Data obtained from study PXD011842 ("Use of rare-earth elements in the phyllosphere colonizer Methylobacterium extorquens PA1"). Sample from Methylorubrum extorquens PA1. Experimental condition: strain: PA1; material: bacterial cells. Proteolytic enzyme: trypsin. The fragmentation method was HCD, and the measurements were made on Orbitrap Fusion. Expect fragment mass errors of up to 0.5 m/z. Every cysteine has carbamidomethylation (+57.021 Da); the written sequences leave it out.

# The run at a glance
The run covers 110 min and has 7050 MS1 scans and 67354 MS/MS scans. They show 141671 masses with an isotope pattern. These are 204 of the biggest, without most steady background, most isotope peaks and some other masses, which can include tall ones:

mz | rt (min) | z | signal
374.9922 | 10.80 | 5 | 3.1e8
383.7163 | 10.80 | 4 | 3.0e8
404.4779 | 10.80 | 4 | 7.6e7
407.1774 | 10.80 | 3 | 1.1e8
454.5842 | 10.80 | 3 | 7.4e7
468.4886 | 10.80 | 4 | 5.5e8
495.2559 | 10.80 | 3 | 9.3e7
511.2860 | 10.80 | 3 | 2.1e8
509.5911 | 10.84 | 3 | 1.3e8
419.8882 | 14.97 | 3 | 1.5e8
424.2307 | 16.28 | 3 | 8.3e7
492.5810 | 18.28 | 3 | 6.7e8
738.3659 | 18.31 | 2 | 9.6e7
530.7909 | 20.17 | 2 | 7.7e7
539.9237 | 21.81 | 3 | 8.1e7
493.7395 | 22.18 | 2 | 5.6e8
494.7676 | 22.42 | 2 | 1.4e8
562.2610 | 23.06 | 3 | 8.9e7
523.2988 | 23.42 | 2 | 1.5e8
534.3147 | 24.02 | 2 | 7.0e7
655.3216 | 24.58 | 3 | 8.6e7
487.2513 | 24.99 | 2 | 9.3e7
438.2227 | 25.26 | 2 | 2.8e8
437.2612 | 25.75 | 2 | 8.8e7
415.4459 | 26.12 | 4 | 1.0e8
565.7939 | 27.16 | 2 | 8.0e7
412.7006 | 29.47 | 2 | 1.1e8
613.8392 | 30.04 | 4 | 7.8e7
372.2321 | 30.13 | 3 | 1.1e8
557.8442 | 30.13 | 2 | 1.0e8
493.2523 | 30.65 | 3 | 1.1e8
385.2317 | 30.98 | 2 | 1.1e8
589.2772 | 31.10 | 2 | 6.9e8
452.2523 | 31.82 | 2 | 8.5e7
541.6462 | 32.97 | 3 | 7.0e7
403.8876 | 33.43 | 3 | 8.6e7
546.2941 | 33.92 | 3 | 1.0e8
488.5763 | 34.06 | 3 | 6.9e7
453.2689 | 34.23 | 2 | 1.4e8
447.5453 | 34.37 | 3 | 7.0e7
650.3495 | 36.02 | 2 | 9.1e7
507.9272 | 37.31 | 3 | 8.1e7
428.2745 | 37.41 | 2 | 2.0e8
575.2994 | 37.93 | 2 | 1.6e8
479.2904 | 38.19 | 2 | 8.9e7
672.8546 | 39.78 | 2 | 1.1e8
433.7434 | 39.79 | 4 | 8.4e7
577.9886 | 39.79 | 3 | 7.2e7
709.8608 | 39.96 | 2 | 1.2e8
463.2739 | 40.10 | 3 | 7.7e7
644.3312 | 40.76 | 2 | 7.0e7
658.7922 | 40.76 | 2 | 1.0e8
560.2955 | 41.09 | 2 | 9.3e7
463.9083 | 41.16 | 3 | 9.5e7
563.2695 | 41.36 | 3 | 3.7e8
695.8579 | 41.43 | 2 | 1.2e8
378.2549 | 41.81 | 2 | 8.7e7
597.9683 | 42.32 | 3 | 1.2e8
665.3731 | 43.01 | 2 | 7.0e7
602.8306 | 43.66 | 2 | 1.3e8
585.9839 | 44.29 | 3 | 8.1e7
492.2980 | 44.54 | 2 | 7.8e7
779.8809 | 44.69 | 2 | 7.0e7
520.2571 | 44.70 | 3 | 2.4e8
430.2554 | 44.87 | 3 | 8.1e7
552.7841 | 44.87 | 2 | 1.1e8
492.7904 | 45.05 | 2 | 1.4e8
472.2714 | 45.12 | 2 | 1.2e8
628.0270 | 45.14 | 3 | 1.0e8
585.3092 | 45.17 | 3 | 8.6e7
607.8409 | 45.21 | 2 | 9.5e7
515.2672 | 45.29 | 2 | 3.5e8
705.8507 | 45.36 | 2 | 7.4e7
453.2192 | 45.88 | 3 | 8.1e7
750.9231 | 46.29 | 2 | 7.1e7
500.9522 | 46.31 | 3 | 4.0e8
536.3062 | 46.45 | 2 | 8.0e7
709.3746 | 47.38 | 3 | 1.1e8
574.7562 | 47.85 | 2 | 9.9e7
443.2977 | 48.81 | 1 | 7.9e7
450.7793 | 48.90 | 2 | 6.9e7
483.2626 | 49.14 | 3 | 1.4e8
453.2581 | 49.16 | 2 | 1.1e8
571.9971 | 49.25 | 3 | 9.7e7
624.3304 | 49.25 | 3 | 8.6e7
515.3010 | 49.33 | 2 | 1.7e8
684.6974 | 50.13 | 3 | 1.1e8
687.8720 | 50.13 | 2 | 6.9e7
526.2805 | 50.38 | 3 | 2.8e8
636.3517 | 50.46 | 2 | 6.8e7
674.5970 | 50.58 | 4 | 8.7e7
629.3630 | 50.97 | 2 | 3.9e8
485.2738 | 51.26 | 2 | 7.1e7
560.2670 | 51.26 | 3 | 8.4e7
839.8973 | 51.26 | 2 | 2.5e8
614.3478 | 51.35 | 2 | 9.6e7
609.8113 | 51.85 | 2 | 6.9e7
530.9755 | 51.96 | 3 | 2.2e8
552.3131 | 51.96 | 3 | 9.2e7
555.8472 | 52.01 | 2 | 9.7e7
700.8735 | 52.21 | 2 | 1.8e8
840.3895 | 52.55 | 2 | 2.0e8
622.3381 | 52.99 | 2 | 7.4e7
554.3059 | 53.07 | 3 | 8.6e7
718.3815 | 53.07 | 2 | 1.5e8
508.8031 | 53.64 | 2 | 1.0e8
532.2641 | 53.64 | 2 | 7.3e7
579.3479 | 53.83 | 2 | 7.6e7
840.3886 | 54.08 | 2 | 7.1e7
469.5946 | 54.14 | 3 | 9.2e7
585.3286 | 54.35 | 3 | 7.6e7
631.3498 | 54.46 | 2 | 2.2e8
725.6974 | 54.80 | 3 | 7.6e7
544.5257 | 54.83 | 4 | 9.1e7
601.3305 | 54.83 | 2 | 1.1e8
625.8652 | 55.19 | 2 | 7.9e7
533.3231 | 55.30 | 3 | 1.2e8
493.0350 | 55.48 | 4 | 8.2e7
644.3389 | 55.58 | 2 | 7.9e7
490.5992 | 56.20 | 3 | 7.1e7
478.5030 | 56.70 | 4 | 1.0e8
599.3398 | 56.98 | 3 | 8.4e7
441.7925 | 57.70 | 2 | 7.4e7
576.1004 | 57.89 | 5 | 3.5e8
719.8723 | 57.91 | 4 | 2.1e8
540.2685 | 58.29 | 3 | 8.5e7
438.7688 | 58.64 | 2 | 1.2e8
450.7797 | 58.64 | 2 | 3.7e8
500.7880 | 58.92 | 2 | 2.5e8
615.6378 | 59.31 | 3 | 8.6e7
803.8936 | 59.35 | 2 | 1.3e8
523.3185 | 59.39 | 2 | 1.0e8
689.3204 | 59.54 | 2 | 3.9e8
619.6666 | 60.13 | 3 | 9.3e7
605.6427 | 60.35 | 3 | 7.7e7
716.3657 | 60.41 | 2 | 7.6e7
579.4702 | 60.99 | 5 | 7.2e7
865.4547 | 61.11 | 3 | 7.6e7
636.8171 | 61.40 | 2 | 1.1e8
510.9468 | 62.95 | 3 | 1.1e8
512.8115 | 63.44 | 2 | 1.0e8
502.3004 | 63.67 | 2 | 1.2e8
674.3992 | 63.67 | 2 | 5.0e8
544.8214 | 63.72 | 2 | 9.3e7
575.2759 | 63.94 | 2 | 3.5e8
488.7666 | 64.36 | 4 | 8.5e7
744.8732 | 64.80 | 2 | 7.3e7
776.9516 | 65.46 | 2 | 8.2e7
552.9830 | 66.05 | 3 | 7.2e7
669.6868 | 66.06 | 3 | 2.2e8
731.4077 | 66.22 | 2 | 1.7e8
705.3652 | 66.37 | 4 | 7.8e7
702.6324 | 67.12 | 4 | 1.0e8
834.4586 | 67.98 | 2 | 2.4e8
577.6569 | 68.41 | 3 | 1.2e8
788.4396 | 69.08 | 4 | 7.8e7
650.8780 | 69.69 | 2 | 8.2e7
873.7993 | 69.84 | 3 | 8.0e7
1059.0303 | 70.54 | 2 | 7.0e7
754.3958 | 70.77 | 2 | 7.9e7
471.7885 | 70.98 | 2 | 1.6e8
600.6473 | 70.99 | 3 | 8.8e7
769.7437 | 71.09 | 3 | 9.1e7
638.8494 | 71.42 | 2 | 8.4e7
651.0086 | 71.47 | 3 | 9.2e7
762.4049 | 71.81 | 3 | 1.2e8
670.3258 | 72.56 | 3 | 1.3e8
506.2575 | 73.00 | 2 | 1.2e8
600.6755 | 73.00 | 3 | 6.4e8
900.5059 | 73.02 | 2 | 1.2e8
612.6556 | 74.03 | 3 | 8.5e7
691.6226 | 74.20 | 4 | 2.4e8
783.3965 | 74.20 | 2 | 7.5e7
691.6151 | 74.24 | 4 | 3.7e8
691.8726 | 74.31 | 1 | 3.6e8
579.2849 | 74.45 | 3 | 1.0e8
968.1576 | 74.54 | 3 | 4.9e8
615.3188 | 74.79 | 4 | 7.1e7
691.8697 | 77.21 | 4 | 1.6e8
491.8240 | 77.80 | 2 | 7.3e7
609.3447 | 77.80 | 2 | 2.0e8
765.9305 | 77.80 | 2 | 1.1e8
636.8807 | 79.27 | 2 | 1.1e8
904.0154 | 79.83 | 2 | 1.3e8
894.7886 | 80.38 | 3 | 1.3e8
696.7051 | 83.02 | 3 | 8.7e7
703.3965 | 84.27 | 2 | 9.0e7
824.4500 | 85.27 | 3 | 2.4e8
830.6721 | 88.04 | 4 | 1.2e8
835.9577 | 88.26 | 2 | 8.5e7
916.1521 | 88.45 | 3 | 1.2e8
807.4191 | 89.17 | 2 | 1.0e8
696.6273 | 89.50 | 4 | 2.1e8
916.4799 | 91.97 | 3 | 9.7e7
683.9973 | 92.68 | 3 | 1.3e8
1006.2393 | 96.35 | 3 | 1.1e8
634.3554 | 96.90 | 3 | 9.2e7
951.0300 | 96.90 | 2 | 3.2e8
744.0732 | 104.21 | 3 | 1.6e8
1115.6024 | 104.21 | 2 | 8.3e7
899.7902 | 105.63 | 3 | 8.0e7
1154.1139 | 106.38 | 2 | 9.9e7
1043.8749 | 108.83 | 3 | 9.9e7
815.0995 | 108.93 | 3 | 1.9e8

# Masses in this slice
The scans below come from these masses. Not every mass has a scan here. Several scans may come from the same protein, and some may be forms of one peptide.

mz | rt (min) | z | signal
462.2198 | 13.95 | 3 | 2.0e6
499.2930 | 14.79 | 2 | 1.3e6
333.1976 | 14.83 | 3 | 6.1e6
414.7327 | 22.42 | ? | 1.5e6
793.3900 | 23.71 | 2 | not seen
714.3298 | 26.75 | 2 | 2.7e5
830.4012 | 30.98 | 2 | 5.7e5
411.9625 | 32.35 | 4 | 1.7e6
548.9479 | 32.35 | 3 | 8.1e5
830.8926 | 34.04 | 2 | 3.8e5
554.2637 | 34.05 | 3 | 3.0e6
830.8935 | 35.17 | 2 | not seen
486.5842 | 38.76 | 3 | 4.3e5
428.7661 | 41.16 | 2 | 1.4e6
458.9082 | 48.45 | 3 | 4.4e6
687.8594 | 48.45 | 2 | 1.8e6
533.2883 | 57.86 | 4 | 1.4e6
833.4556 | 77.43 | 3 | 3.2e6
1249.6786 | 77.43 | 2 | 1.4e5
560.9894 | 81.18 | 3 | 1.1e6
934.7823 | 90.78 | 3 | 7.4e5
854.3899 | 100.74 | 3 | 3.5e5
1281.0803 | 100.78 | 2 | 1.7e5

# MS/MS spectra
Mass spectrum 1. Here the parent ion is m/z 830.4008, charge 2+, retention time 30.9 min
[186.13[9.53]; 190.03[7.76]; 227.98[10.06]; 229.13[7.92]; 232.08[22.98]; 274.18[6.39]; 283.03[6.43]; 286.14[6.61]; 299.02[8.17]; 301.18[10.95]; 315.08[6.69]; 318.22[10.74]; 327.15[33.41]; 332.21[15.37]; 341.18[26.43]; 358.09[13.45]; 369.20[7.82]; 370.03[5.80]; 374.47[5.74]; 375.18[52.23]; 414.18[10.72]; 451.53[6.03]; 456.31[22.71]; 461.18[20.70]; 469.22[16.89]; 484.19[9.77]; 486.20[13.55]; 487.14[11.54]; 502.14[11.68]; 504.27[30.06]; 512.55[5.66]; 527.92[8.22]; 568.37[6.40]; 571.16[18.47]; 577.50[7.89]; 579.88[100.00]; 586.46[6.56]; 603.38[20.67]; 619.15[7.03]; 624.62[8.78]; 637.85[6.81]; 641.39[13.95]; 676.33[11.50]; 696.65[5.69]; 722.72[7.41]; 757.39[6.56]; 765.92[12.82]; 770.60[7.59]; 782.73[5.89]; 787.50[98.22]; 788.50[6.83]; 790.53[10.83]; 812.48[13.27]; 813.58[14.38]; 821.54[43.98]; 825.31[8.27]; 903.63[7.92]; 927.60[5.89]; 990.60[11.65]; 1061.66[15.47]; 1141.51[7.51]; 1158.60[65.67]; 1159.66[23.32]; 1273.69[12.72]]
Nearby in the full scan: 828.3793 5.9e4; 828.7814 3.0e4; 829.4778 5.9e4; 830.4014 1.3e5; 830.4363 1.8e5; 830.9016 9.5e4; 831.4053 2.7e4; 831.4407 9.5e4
Suggested sequence: ESGIDPASLNGSGKDGR
Confidence in the match: 99%
Other contenders: nothing close
Fragment matches: 232.08 y2 | 274.18 b3 | 369.20 b4-18 | 484.19 b5-18 | 502.14 b5 | 571.16 a6 or y12-18^2 | 579.88 y12^2 | 619.15 y6 | 676.33 y7 | 722.72 y15^2 | 757.39 b8 | 765.92 y16^2 | 790.53 y8 | 821.54 p-18^2 | 903.63 y9 | 990.60 y10 | 1061.66 y11 | 1141.51 y12-17 | 1158.60 y12 | 1159.66 y12 M+1 | 1273.69 y13

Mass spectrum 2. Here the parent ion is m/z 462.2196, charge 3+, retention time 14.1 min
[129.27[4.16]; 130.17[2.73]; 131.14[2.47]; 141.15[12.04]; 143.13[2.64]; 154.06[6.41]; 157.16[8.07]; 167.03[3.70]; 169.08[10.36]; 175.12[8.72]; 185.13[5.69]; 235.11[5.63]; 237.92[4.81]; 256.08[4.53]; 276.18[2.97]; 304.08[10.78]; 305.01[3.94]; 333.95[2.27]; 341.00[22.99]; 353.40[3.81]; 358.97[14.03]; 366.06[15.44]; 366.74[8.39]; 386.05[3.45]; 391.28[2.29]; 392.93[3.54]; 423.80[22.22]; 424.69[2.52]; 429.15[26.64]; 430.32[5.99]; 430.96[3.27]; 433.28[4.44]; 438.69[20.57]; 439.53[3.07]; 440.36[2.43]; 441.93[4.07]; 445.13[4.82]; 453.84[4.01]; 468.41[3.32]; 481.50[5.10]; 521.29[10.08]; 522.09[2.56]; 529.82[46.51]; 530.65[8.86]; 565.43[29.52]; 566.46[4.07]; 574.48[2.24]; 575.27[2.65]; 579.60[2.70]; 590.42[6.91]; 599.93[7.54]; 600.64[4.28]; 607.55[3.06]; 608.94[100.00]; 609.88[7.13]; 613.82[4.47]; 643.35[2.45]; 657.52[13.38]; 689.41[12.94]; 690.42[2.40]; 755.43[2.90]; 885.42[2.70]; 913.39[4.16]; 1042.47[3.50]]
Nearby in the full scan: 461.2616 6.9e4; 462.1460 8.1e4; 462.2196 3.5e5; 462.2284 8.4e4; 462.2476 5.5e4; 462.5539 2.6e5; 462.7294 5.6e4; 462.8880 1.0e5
Suggested sequence: APSAPDDAAREER
Confidence in the match: 99%
Other contenders: nothing close
Fragment matches: 141.15 a2 | 157.16 y1-18 | 169.08 b2 | 175.12 y1 | 256.08 b3 | 304.08 y2 | 366.06 y6^2 | 423.80 y7^2 | 433.28 y3 | 438.69 y12^3 | 529.82 y9^2 | 565.43 y10^2 | 608.94 y11^2 | 657.52 y12^2

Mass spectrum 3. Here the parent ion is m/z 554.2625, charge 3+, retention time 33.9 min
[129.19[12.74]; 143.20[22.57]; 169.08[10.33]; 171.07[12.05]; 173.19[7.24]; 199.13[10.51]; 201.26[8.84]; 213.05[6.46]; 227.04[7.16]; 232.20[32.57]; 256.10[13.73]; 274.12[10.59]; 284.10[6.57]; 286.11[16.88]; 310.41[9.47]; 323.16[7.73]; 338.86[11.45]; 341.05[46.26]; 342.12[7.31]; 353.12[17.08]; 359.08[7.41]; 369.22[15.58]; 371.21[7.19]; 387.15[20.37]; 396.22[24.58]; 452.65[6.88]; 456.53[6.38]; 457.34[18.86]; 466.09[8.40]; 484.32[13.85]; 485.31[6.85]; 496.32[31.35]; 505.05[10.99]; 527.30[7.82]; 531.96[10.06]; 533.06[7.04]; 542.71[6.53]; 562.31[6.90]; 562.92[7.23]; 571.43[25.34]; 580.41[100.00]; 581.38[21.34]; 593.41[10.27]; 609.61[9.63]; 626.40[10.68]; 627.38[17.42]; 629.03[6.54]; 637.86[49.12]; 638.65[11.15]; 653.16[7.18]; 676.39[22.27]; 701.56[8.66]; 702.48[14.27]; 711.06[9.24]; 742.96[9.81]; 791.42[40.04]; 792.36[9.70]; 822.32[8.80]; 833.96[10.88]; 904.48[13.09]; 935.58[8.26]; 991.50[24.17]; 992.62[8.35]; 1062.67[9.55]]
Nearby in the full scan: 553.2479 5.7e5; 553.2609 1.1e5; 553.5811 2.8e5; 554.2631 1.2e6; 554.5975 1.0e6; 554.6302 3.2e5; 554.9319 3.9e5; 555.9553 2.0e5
Compared with scan 1, the neutral mass is about 0.98 Da heavier. The peaks in common include that scan's b3, y2 and y7.
Suggested sequence: ESGIDPASLN[+0.9840]GSGKDGR
Confidence in the match: 98%
Other contenders: nothing close
Fragment matches: 199.13 b2-18 | 232.20 y2 | 256.10 b3-18 | 274.12 b3 | 310.41 y6^2 | 338.86 y7^2 | 369.22 b4-18 | 396.22 y8^2 | 452.65 y9^2 | 484.32 b10-18^2 or b5-18 | 496.32 y10^2 | 531.96 y11^2 | 580.41 y12^2 | 629.03 y13-18^2 | 637.86 y13^2 | 676.39 y7 | 791.42 y8 | 792.36 y8 M+1 | 904.48 y9 | 991.50 y10 | 992.62 y10 M+1 | 1062.67 y11

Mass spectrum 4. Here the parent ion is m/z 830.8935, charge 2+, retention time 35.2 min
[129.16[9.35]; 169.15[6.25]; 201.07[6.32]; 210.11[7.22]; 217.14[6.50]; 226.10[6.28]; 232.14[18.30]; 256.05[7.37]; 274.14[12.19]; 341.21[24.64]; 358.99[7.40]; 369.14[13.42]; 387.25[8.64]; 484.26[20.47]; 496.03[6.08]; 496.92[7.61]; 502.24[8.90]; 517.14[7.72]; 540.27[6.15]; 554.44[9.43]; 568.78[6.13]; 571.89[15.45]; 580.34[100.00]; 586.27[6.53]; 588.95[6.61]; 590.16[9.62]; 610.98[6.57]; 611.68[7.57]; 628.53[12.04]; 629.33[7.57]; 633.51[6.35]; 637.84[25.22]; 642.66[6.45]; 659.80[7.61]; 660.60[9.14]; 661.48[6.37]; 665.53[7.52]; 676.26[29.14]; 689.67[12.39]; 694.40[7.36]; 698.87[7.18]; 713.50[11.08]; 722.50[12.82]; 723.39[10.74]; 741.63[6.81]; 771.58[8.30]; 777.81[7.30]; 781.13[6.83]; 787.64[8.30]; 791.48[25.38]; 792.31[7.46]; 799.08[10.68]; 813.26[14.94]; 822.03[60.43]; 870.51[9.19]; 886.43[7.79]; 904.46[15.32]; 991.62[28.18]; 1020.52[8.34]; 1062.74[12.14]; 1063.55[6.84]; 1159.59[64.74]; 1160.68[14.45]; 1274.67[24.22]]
The same neutral mass as scan 3, at another charge. Recurring here: that scan's y2, y7, y8, y9, y10, y11, y12^2 and y13^2.
Suggested sequence: ESGIDPASLN[+0.9840]GSGKDGR
Confidence in the match: 98%
Other contenders: nothing close
Fragment matches: 217.14 b2 | 232.14 y2 | 256.05 b3-18 | 274.14 b3 | 369.14 b4-18 | 387.25 b4 | 484.26 b5-18 | 502.24 b5 | 580.34 y12^2 | 637.84 y13^2 | 676.26 y7 | 694.40 y14^2 | 791.48 y8 | 792.31 y8 M+1 | 822.03 p-18^2 | 870.51 b9 | 886.43 y9-18 | 904.46 y9 | 991.62 y10 | 1062.74 y11 | 1063.55 y11 M+1 | 1159.59 y12 | 1160.68 y12 M+1 | 1274.67 y13

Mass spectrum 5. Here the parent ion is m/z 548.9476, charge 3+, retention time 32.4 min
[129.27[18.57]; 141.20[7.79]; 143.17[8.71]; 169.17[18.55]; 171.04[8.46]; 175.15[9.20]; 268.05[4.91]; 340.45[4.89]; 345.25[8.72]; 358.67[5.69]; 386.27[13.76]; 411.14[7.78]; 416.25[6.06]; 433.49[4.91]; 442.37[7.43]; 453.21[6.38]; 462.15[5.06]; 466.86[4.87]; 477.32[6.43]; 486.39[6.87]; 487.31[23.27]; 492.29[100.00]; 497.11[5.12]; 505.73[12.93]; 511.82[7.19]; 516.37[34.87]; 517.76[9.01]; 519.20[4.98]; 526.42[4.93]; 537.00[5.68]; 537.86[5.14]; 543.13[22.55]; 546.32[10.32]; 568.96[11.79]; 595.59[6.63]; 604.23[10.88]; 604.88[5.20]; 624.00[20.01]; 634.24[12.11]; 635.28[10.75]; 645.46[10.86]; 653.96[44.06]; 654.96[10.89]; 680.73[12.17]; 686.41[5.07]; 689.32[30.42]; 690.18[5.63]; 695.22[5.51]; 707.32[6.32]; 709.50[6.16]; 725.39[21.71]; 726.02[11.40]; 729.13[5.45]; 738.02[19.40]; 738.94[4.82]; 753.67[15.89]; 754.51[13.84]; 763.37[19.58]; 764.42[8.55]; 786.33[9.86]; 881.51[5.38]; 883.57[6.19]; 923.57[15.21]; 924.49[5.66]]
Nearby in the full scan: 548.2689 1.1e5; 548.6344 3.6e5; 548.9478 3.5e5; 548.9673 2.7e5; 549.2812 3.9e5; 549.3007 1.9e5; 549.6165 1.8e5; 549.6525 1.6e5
Suggested sequence: VAPAVANVHMEDVHR
Confidence in the match: 99%
Other contenders: nothing close
Fragment matches: 143.17 a2 | 171.04 b2 | 175.15 y1 | 268.05 b3 | 411.14 y3 | 462.15 y7^2 | 492.29 y13^3 | 511.82 y8^2 | 516.37 y14^3 | 526.42 y4 | 543.13 p-18^3 | 568.96 y9^2 | 604.23 y10^2 | 653.96 y11^2 | 689.32 y12^2 | 738.02 y13^2 | 786.33 y6 | 923.57 y7 | 924.49 y7 M+1

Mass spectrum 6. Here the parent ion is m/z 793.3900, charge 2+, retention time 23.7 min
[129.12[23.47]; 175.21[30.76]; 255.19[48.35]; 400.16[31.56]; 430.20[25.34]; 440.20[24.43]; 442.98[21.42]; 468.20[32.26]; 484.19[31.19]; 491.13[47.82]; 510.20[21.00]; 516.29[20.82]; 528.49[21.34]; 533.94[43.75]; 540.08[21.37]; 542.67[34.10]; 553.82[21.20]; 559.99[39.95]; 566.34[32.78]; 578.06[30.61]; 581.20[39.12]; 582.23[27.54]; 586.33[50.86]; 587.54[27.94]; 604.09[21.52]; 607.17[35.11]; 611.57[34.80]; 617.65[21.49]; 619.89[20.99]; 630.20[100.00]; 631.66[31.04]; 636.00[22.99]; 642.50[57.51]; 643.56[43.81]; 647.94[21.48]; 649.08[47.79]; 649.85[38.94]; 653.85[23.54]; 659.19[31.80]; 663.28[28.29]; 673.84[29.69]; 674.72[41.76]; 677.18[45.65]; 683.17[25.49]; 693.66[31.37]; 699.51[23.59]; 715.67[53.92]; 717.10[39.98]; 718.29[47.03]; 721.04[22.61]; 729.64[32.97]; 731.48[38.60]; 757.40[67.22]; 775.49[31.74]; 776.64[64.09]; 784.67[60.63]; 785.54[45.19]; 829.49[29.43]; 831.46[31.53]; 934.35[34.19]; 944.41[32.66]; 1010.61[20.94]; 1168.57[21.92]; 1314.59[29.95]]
Suggested sequence: RHYEQDDASVLPR
Confidence in the match: 99%
Other contenders: nothing close
Fragment matches: 129.12 a1 | 175.21 y1 | 440.20 b3-17 | 484.19 y4 | 586.33 b4 | 642.50 y6 | 715.67 y12^2 | 757.40 y7 | 784.67 p-18^2 | 829.49 b6 | 944.41 b7 | 1314.59 b11

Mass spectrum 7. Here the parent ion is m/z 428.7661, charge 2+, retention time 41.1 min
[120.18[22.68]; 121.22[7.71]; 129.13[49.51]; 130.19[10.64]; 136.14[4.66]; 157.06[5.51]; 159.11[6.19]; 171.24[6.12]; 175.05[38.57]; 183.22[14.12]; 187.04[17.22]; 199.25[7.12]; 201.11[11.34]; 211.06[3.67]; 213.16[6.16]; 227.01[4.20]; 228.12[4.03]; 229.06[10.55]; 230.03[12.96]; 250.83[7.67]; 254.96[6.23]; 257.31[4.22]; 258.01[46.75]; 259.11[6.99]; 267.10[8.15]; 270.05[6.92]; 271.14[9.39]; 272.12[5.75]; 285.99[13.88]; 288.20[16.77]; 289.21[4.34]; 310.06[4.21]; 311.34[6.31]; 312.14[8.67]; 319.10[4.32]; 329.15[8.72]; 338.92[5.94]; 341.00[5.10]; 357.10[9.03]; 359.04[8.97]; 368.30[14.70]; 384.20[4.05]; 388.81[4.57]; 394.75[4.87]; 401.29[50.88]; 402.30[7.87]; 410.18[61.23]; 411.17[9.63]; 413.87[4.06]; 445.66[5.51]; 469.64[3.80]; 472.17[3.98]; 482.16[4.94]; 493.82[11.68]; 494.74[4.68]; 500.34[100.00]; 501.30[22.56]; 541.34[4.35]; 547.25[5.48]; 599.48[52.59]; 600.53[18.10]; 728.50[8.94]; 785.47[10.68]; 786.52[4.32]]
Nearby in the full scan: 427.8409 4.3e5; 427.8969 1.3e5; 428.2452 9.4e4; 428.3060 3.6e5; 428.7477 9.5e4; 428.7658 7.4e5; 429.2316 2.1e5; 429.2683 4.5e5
Suggested sequence: AGEVVLIR
Confidence in the match: 99%
Other contenders: nothing close
Fragment matches: 129.13 b2 | 157.06 y1-18 | 175.05 y1 | 230.03 a3 | 258.01 b3 | 271.14 y2-17 | 288.20 y2 | 329.15 a4 | 357.10 b4 | 401.29 y3 | 402.30 y3 M+1 | 500.34 y4 | 501.30 y4 M+1 | 541.34 a6 | 599.48 y5 | 600.53 y5 M+1 | 728.50 y6 | 785.47 y7 | 786.52 y7 M+1

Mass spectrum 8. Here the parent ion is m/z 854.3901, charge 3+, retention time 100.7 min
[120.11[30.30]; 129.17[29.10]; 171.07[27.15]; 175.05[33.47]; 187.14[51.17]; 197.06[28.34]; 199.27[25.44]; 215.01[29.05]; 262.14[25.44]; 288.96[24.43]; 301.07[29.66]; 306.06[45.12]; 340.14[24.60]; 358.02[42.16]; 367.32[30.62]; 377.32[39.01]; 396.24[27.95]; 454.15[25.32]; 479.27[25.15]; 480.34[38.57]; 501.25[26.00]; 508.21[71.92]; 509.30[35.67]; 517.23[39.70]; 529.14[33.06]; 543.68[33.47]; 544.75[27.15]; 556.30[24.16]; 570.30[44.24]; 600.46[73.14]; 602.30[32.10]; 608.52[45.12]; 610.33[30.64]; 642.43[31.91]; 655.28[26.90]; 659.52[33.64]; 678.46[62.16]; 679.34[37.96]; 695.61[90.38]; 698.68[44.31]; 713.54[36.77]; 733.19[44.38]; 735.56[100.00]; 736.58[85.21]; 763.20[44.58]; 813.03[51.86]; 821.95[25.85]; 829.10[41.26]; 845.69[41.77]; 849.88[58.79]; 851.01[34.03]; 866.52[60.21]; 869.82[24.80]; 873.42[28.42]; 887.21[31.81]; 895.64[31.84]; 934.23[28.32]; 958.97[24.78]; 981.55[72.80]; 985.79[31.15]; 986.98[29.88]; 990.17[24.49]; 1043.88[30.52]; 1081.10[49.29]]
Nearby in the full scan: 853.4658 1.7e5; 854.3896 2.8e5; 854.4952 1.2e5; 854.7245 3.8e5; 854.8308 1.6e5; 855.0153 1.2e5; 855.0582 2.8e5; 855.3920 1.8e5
Suggested sequence: SAQETAAMLTTFNDVDMGAVMAMR
Confidence in the match: 99%
Other contenders: nothing close
Fragment matches: 120.11 immonium F | 175.05 y1 | 306.06 y2 | 340.14 y6^2 | 377.32 y3 | 508.21 y4 | 517.23 b5 | 655.28 y12^2 | 659.52 b7 | 678.46 y6 | 735.56 y7 | 866.52 y8 | 981.55 y9

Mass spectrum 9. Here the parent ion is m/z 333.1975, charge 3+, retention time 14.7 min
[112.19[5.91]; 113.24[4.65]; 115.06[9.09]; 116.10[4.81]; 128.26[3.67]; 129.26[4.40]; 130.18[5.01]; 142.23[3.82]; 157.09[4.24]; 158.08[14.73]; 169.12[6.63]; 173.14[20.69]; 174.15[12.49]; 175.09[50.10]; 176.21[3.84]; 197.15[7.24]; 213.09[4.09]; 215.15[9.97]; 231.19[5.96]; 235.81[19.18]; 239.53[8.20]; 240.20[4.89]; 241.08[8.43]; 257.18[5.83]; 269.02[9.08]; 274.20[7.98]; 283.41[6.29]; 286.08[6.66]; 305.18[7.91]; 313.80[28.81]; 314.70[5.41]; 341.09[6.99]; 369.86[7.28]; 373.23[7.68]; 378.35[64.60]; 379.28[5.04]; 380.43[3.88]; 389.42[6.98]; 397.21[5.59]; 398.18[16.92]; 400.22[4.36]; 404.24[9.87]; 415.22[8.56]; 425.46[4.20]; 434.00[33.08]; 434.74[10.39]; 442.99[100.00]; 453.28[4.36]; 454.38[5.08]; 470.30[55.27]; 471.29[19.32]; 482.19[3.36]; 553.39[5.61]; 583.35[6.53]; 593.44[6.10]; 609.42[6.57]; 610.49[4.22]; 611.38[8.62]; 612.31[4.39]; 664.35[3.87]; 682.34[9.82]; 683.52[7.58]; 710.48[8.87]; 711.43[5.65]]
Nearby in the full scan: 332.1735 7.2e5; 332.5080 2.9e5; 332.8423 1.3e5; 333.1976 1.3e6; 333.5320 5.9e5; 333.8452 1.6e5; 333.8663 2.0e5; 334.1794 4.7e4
Suggested sequence: IEERPVVR
Confidence in the match: 99%
Other contenders: nothing close
Fragment matches: 158.08 y1-17 | 175.09 y1 | 215.15 a2 | 235.81 y4^2 | 274.20 y2 | 373.23 y3 | 378.35 y6^2 | 442.99 y7^2 | 470.30 y4 | 471.29 y4 M+1

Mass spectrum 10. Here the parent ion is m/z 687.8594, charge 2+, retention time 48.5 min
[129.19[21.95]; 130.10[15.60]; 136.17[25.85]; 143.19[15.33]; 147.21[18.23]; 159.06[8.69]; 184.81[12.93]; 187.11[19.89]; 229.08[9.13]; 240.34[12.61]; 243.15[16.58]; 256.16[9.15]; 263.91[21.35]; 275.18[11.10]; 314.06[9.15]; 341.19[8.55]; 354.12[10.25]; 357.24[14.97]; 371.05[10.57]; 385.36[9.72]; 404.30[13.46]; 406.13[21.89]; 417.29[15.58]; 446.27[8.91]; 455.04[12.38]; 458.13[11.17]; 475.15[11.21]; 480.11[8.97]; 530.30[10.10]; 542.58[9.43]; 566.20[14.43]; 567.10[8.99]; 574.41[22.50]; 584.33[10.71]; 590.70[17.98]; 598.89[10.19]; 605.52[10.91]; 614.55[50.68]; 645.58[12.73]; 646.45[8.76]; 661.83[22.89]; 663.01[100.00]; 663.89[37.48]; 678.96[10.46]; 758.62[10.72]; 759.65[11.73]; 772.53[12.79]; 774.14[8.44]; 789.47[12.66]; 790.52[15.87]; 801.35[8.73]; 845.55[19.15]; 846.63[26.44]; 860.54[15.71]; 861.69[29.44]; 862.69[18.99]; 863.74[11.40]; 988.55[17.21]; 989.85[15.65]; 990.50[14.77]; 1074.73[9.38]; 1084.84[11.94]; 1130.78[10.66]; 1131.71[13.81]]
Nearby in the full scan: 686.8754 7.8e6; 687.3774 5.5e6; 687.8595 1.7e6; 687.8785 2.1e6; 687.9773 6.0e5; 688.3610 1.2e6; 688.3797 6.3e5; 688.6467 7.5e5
Suggested sequence: DADDLSIAGIEKK
Confidence in the match: 99%
Other contenders: nothing close
Fragment matches: 129.19 y1-18 | 147.21 y1 | 159.06 a2 | 187.11 b2 | 275.18 y2 | 404.30 y3 | 417.29 b4 | 530.30 b5 | 574.41 y5 | 645.58 y6 | 678.96 p-18^2 | 758.62 y7 | 801.35 b8 | 845.55 y8

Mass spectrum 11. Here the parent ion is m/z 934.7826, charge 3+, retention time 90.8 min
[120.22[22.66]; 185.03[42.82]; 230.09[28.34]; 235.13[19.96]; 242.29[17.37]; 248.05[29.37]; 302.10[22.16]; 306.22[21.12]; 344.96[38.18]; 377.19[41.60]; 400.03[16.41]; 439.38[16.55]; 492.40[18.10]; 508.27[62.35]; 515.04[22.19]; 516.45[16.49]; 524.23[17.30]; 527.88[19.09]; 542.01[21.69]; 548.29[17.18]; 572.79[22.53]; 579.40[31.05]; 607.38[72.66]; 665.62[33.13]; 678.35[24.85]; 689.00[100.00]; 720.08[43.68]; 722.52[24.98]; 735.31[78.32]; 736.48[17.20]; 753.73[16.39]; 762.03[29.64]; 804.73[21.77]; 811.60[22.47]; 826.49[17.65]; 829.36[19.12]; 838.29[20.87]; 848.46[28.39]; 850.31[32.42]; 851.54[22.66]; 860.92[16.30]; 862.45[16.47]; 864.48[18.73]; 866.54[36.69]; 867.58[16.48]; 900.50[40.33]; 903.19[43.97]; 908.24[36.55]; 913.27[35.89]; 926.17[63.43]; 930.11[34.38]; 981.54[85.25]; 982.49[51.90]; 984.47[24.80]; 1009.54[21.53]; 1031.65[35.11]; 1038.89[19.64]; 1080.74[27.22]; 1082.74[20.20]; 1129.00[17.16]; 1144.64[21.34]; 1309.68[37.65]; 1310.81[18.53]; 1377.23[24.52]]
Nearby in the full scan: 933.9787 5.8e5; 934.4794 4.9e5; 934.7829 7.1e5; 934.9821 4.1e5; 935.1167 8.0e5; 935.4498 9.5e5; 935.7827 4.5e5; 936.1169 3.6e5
Compared with scan 8, the neutral mass is about 241.18 Da heavier. The peaks in common include scan 8's y2, y3, y4, y6, y7, y8 and y9. Shifted by that mass: scan 8's b7 to 900.50 (b9 here).
Suggested sequence: LKSAQETAAMLTTFNDVDMGAVMAMR
Confidence in the match: 99%
Other contenders: nothing close
Fragment matches: 120.22 immonium F | 242.29 b2 | 306.22 y2 | 377.19 y3 | 508.27 y4 | 516.45 b10^2 | 572.79 b11^2 | 607.38 y5 | 678.35 y6 | 735.31 y7 | 736.48 y7 M+1 | 804.73 b15^2 | 848.46 y8-18 | 866.54 y8 | 867.58 y8 M+1 | 900.50 b9 | 981.54 y9 | 982.49 y9 M+1 | 1031.65 b10 | 1144.64 b11 | 1309.68 y12 | 1310.81 y12 M+1

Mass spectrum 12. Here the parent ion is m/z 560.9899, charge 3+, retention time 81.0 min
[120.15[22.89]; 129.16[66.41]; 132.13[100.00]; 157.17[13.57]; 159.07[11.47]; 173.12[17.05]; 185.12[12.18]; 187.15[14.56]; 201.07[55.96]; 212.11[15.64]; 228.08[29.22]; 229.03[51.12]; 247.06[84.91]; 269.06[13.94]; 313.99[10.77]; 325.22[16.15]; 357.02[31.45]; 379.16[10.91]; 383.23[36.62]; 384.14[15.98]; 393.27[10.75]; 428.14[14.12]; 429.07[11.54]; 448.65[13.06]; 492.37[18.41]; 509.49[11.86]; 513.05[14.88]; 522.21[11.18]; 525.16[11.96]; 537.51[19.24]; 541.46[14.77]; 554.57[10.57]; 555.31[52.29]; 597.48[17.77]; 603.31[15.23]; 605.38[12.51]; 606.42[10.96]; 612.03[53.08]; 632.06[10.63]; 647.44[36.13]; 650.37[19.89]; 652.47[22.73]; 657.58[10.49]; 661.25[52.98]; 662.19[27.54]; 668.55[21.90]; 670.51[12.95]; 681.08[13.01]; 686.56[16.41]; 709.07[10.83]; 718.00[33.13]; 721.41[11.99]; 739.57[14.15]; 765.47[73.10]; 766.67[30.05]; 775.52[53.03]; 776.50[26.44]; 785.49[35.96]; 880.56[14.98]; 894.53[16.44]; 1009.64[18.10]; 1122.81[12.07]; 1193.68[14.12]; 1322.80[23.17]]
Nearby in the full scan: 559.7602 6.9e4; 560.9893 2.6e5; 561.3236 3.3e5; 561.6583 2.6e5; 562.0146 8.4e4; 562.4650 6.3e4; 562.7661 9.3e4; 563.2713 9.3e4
Suggested sequence: VKEALEDPARLVLDL
Confidence in the match: 99%
Other contenders: nothing close
Fragment matches: 132.13 y1 | 228.08 b2 | 247.06 y2 | 357.02 b3 | 393.27 b7^2 | 428.14 b4 | 448.65 y8^2 | 541.46 b5 | 612.03 b11^2 | 652.47 b12-18^2 or b6-18 | 661.25 b12^2 | 670.51 b6 | 709.07 b13-18^2 | 718.00 b13^2 | 775.52 b14^2 | 785.49 b7

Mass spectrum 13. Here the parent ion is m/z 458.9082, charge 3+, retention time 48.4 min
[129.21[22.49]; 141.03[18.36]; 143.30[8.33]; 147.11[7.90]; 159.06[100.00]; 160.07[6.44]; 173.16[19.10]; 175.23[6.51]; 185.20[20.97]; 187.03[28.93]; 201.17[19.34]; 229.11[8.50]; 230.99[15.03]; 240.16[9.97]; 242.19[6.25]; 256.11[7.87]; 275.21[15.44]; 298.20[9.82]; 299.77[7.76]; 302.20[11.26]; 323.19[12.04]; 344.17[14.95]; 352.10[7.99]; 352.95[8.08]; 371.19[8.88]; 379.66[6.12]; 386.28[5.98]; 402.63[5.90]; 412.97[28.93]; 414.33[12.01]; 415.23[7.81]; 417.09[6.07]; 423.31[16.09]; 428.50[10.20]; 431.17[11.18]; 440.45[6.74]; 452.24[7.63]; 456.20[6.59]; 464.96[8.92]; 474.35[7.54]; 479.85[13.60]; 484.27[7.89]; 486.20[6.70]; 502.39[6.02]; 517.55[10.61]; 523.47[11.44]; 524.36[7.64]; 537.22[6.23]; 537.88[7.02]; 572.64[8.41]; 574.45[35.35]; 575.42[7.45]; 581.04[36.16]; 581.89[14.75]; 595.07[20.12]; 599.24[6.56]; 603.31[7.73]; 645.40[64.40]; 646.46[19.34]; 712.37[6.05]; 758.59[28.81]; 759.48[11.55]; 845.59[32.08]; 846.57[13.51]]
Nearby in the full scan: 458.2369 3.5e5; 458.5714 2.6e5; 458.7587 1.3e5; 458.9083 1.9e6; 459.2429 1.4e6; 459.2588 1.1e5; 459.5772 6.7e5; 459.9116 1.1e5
The same neutral mass as scan 10, at another charge and at about the same time. Shared peaks include scan 10's b2, b4, y1, y2, y5, y6, y7 and y8.
Suggested sequence: DADDLSIAGIEKK
Confidence in the match: 99%
Other contenders: nothing close
Fragment matches: 147.11 y1 | 159.06 a2 | 187.03 b2 | 275.21 y2 | 302.20 b3 | 323.19 y6^2 | 386.28 y3-18 | 417.09 b4 | 423.31 y8^2 | 479.85 y9^2 | 517.55 y4 | 574.45 y5 | 575.42 y5 M+1 | 595.07 y11^2 | 599.24 b6-18 | 645.40 y6 | 646.46 y6 M+1 | 712.37 b7-18 | 758.59 y7 | 759.48 y7 M+1 | 845.59 y8 | 846.57 y8 M+1

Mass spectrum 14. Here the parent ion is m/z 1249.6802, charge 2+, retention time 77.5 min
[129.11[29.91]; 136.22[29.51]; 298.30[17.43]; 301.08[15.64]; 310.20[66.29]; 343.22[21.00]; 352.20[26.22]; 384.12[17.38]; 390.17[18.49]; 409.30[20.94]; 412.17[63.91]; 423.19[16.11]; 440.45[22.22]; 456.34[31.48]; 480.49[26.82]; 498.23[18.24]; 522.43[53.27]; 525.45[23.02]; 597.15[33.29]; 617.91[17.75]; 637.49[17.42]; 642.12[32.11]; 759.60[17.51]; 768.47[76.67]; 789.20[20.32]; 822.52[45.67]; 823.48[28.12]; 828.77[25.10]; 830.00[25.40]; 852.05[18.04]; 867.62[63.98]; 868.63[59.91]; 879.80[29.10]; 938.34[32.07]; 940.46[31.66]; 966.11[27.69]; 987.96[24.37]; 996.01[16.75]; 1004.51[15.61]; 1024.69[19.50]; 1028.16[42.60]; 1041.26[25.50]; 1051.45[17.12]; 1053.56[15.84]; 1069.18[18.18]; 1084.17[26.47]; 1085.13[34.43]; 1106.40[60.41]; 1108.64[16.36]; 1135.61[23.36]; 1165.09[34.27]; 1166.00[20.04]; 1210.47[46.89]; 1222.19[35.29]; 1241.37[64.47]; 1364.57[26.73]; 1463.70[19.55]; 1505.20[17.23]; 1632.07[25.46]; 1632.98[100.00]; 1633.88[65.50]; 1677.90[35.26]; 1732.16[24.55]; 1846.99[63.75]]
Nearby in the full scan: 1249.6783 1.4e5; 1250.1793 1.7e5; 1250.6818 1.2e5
Suggested sequence: AVIGALKDVPAVNAEIDGQDLVYK
Confidence in the match: 99%
Other contenders: nothing close
Fragment matches: 129.11 y1-18 | 136.22 immonium Y | 310.20 y2 | 409.30 y3 | 412.17 b5 | 522.43 y4 | 525.45 b6 | 637.49 y5 | 768.47 b8 | 822.52 y7 | 823.48 y7 M+1 | 867.62 b9 | 1165.09 y22^2 | 1463.70 y13 | 1632.07 y15

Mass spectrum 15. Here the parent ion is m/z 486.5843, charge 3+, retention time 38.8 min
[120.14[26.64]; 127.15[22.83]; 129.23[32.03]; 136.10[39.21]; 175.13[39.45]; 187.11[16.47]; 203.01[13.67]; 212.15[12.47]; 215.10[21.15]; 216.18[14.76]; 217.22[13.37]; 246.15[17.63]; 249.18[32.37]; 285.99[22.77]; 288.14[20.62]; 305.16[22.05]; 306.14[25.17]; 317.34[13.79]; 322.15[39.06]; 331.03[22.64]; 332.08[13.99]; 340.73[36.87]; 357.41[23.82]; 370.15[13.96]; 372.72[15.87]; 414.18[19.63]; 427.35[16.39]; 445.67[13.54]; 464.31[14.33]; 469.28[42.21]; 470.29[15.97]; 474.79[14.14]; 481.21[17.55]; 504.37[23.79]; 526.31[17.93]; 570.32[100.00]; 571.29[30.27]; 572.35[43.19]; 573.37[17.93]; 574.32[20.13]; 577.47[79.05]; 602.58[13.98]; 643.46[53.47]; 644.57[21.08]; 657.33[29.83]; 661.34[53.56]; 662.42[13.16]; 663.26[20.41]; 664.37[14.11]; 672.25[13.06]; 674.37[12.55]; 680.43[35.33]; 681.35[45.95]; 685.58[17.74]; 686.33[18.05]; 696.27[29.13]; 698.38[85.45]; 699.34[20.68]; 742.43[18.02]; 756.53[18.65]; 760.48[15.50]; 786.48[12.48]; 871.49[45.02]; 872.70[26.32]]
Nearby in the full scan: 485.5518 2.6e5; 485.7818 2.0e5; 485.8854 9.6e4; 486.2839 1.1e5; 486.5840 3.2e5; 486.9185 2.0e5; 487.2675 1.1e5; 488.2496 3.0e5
Suggested sequence: KTQSESVQTFFR
Confidence in the match: 99%
Other contenders: nothing close
Fragment matches: 120.14 immonium F | 175.13 y1 | 212.15 b2-18 | 305.16 y2-17 | 322.15 y2 | 469.28 y3 | 470.29 y3 M+1 | 570.32 y4 | 571.29 y4 M+1 | 574.32 b5 | 661.34 b6 | 662.42 b6 M+1 | 698.38 y5 | 699.34 y5 M+1 | 742.43 b7-18 | 760.48 b7

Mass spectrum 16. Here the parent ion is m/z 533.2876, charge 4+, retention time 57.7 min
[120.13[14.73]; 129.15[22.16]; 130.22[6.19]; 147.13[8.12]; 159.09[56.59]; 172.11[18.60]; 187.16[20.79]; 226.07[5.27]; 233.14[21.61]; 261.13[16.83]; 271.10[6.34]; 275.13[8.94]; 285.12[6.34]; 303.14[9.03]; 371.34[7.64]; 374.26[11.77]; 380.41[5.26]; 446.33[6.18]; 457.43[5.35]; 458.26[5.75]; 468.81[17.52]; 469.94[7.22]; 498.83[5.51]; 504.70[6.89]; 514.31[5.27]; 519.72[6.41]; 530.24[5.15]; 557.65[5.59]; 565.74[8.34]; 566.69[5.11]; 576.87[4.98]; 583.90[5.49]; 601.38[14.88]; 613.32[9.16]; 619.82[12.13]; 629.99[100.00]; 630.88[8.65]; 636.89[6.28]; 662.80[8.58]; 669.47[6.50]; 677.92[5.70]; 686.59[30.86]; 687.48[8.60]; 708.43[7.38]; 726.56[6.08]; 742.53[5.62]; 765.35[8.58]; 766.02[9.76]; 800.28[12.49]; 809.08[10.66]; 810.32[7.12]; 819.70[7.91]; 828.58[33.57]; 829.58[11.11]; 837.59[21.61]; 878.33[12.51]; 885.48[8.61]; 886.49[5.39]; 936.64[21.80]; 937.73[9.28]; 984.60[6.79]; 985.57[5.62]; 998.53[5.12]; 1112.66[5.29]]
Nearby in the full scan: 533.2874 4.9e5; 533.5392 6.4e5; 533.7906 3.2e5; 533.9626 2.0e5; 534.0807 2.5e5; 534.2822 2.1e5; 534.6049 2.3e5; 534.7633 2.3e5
Suggested sequence: SVGNVGSGTLGAALDRWDVKK
Confidence in the match: 99%
Other contenders: nothing close
Fragment matches: 129.15 y1-18 | 147.13 y1 | 159.09 immonium W | 187.16 b2 | 226.07 b3-18 | 275.13 y2 | 374.26 y3 | 457.43 b5 | 514.31 b6 | 565.74 y9^2 | 583.90 b14-18^2 | 601.38 b7 or y10^2 | 629.99 y11^2 or y18^3 | 686.59 y12^2 | 765.35 y14^2 | 809.08 y15^2 | 828.58 y16-18^2 | 837.59 y16^2 | 1112.66 y9-18

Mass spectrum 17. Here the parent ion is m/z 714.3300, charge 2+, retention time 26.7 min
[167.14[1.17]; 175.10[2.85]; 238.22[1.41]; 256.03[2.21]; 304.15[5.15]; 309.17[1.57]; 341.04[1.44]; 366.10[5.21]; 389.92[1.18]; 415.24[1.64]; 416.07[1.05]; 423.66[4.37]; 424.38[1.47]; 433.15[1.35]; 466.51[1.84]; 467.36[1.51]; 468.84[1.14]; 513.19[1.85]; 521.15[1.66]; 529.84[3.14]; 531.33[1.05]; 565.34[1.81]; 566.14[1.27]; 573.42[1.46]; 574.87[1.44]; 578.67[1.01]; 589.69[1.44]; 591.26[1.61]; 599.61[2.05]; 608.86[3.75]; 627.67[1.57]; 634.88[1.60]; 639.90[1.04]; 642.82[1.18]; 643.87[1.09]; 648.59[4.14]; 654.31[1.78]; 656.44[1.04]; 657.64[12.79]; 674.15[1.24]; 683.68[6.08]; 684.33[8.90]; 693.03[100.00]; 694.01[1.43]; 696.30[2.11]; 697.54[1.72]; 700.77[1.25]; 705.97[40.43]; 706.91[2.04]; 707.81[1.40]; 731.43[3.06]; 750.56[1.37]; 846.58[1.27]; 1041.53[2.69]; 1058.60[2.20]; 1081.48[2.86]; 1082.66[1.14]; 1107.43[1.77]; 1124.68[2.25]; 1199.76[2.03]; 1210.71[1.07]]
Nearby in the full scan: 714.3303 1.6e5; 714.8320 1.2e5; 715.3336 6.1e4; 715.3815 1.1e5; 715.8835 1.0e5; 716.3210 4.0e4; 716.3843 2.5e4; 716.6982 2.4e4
Against scan 2, the neutral mass is about 43.01 Da heavier. Shared peaks include that scan's y1, y2, y6^2, y7^2, y9^2, y11^2 and y12^2.
Suggested sequence: [+43.0058]-APSAPDDAAREER
Confidence in the match: 85%
Other contenders: nothing close
Fragment matches: 175.10 y1 | 304.15 y2 | 366.10 y6^2 | 423.66 y7^2 | 529.84 y9^2 | 608.86 y11^2 | 648.59 y12-18^2 | 657.64 y12^2 | 731.43 y6 | 1041.53 y9-17 | 1058.60 y9 | 1124.68 b11 | 1199.76 y11-17

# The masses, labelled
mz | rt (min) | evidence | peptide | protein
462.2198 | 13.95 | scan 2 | APSAPDDAAREER | odhB
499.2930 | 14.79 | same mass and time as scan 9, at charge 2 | IEERPVVR | odhB
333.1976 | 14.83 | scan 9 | IEERPVVR | odhB
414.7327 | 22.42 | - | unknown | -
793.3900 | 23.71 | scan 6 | RHYEQDDASVLPR | ilvD
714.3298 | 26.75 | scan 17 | [+43.0058]-APSAPDDAAREER | odhB
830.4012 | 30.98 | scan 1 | ESGIDPASLNGSGKDGR | odhB
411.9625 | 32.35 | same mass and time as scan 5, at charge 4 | VAPAVANVHMEDVHR | ilvD
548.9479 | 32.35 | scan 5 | VAPAVANVHMEDVHR | ilvD
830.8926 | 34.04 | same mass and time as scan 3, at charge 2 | ESGIDPASLN[+0.9840]GSGKDGR | odhB
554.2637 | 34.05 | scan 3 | ESGIDPASLN[+0.9840]GSGKDGR | odhB
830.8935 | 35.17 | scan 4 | ESGIDPASLN[+0.9840]GSGKDGR | odhB
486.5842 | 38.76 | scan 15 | KTQSESVQTFFR | ilvD
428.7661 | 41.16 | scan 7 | AGEVVLIR | ilvD
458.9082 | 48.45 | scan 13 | DADDLSIAGIEKK | odhB
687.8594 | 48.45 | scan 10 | DADDLSIAGIEKK | odhB
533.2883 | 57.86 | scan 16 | SVGNVGSGTLGAALDRWDVKK | ilvD
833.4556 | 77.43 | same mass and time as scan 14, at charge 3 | AVIGALKDVPAVNAEIDGQDLVYK | odhB
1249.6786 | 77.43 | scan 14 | AVIGALKDVPAVNAEIDGQDLVYK | odhB
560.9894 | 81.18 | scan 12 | VKEALEDPARLVLDL | odhB
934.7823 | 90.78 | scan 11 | LKSAQETAAMLTTFNDVDMGAVMAMR | odhB
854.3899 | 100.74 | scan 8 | SAQETAAMLTTFNDVDMGAVMAMR | odhB
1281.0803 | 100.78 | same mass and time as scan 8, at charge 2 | SAQETAAMLTTFNDVDMGAVMAMR | odhB

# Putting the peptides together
- Scans 1, 2, 3, 4, 8, 9, 10, 11, 12, 13, 14 and 17: 8 peptides of Dihydrolipoyllysine-residue succinyltransferase component of 2-oxoglutarate dehydrogenase complex (odhB, A0AAX3WJI1, Methylorubrum extorquens). These scans cover residues 154-170, 203-215, 229-254, 278-301, 323-335, 388-395 and 428-442 of its 442 residues.
- Scans 5, 6, 7, 15 and 16: 5 peptides of Dihydroxy-acid dehydratase (ilvD, B7KQH7, Methylorubrum extorquens). These scans cover residues 245-257, 314-328, 348-379 and 472-479 of its 611 residues.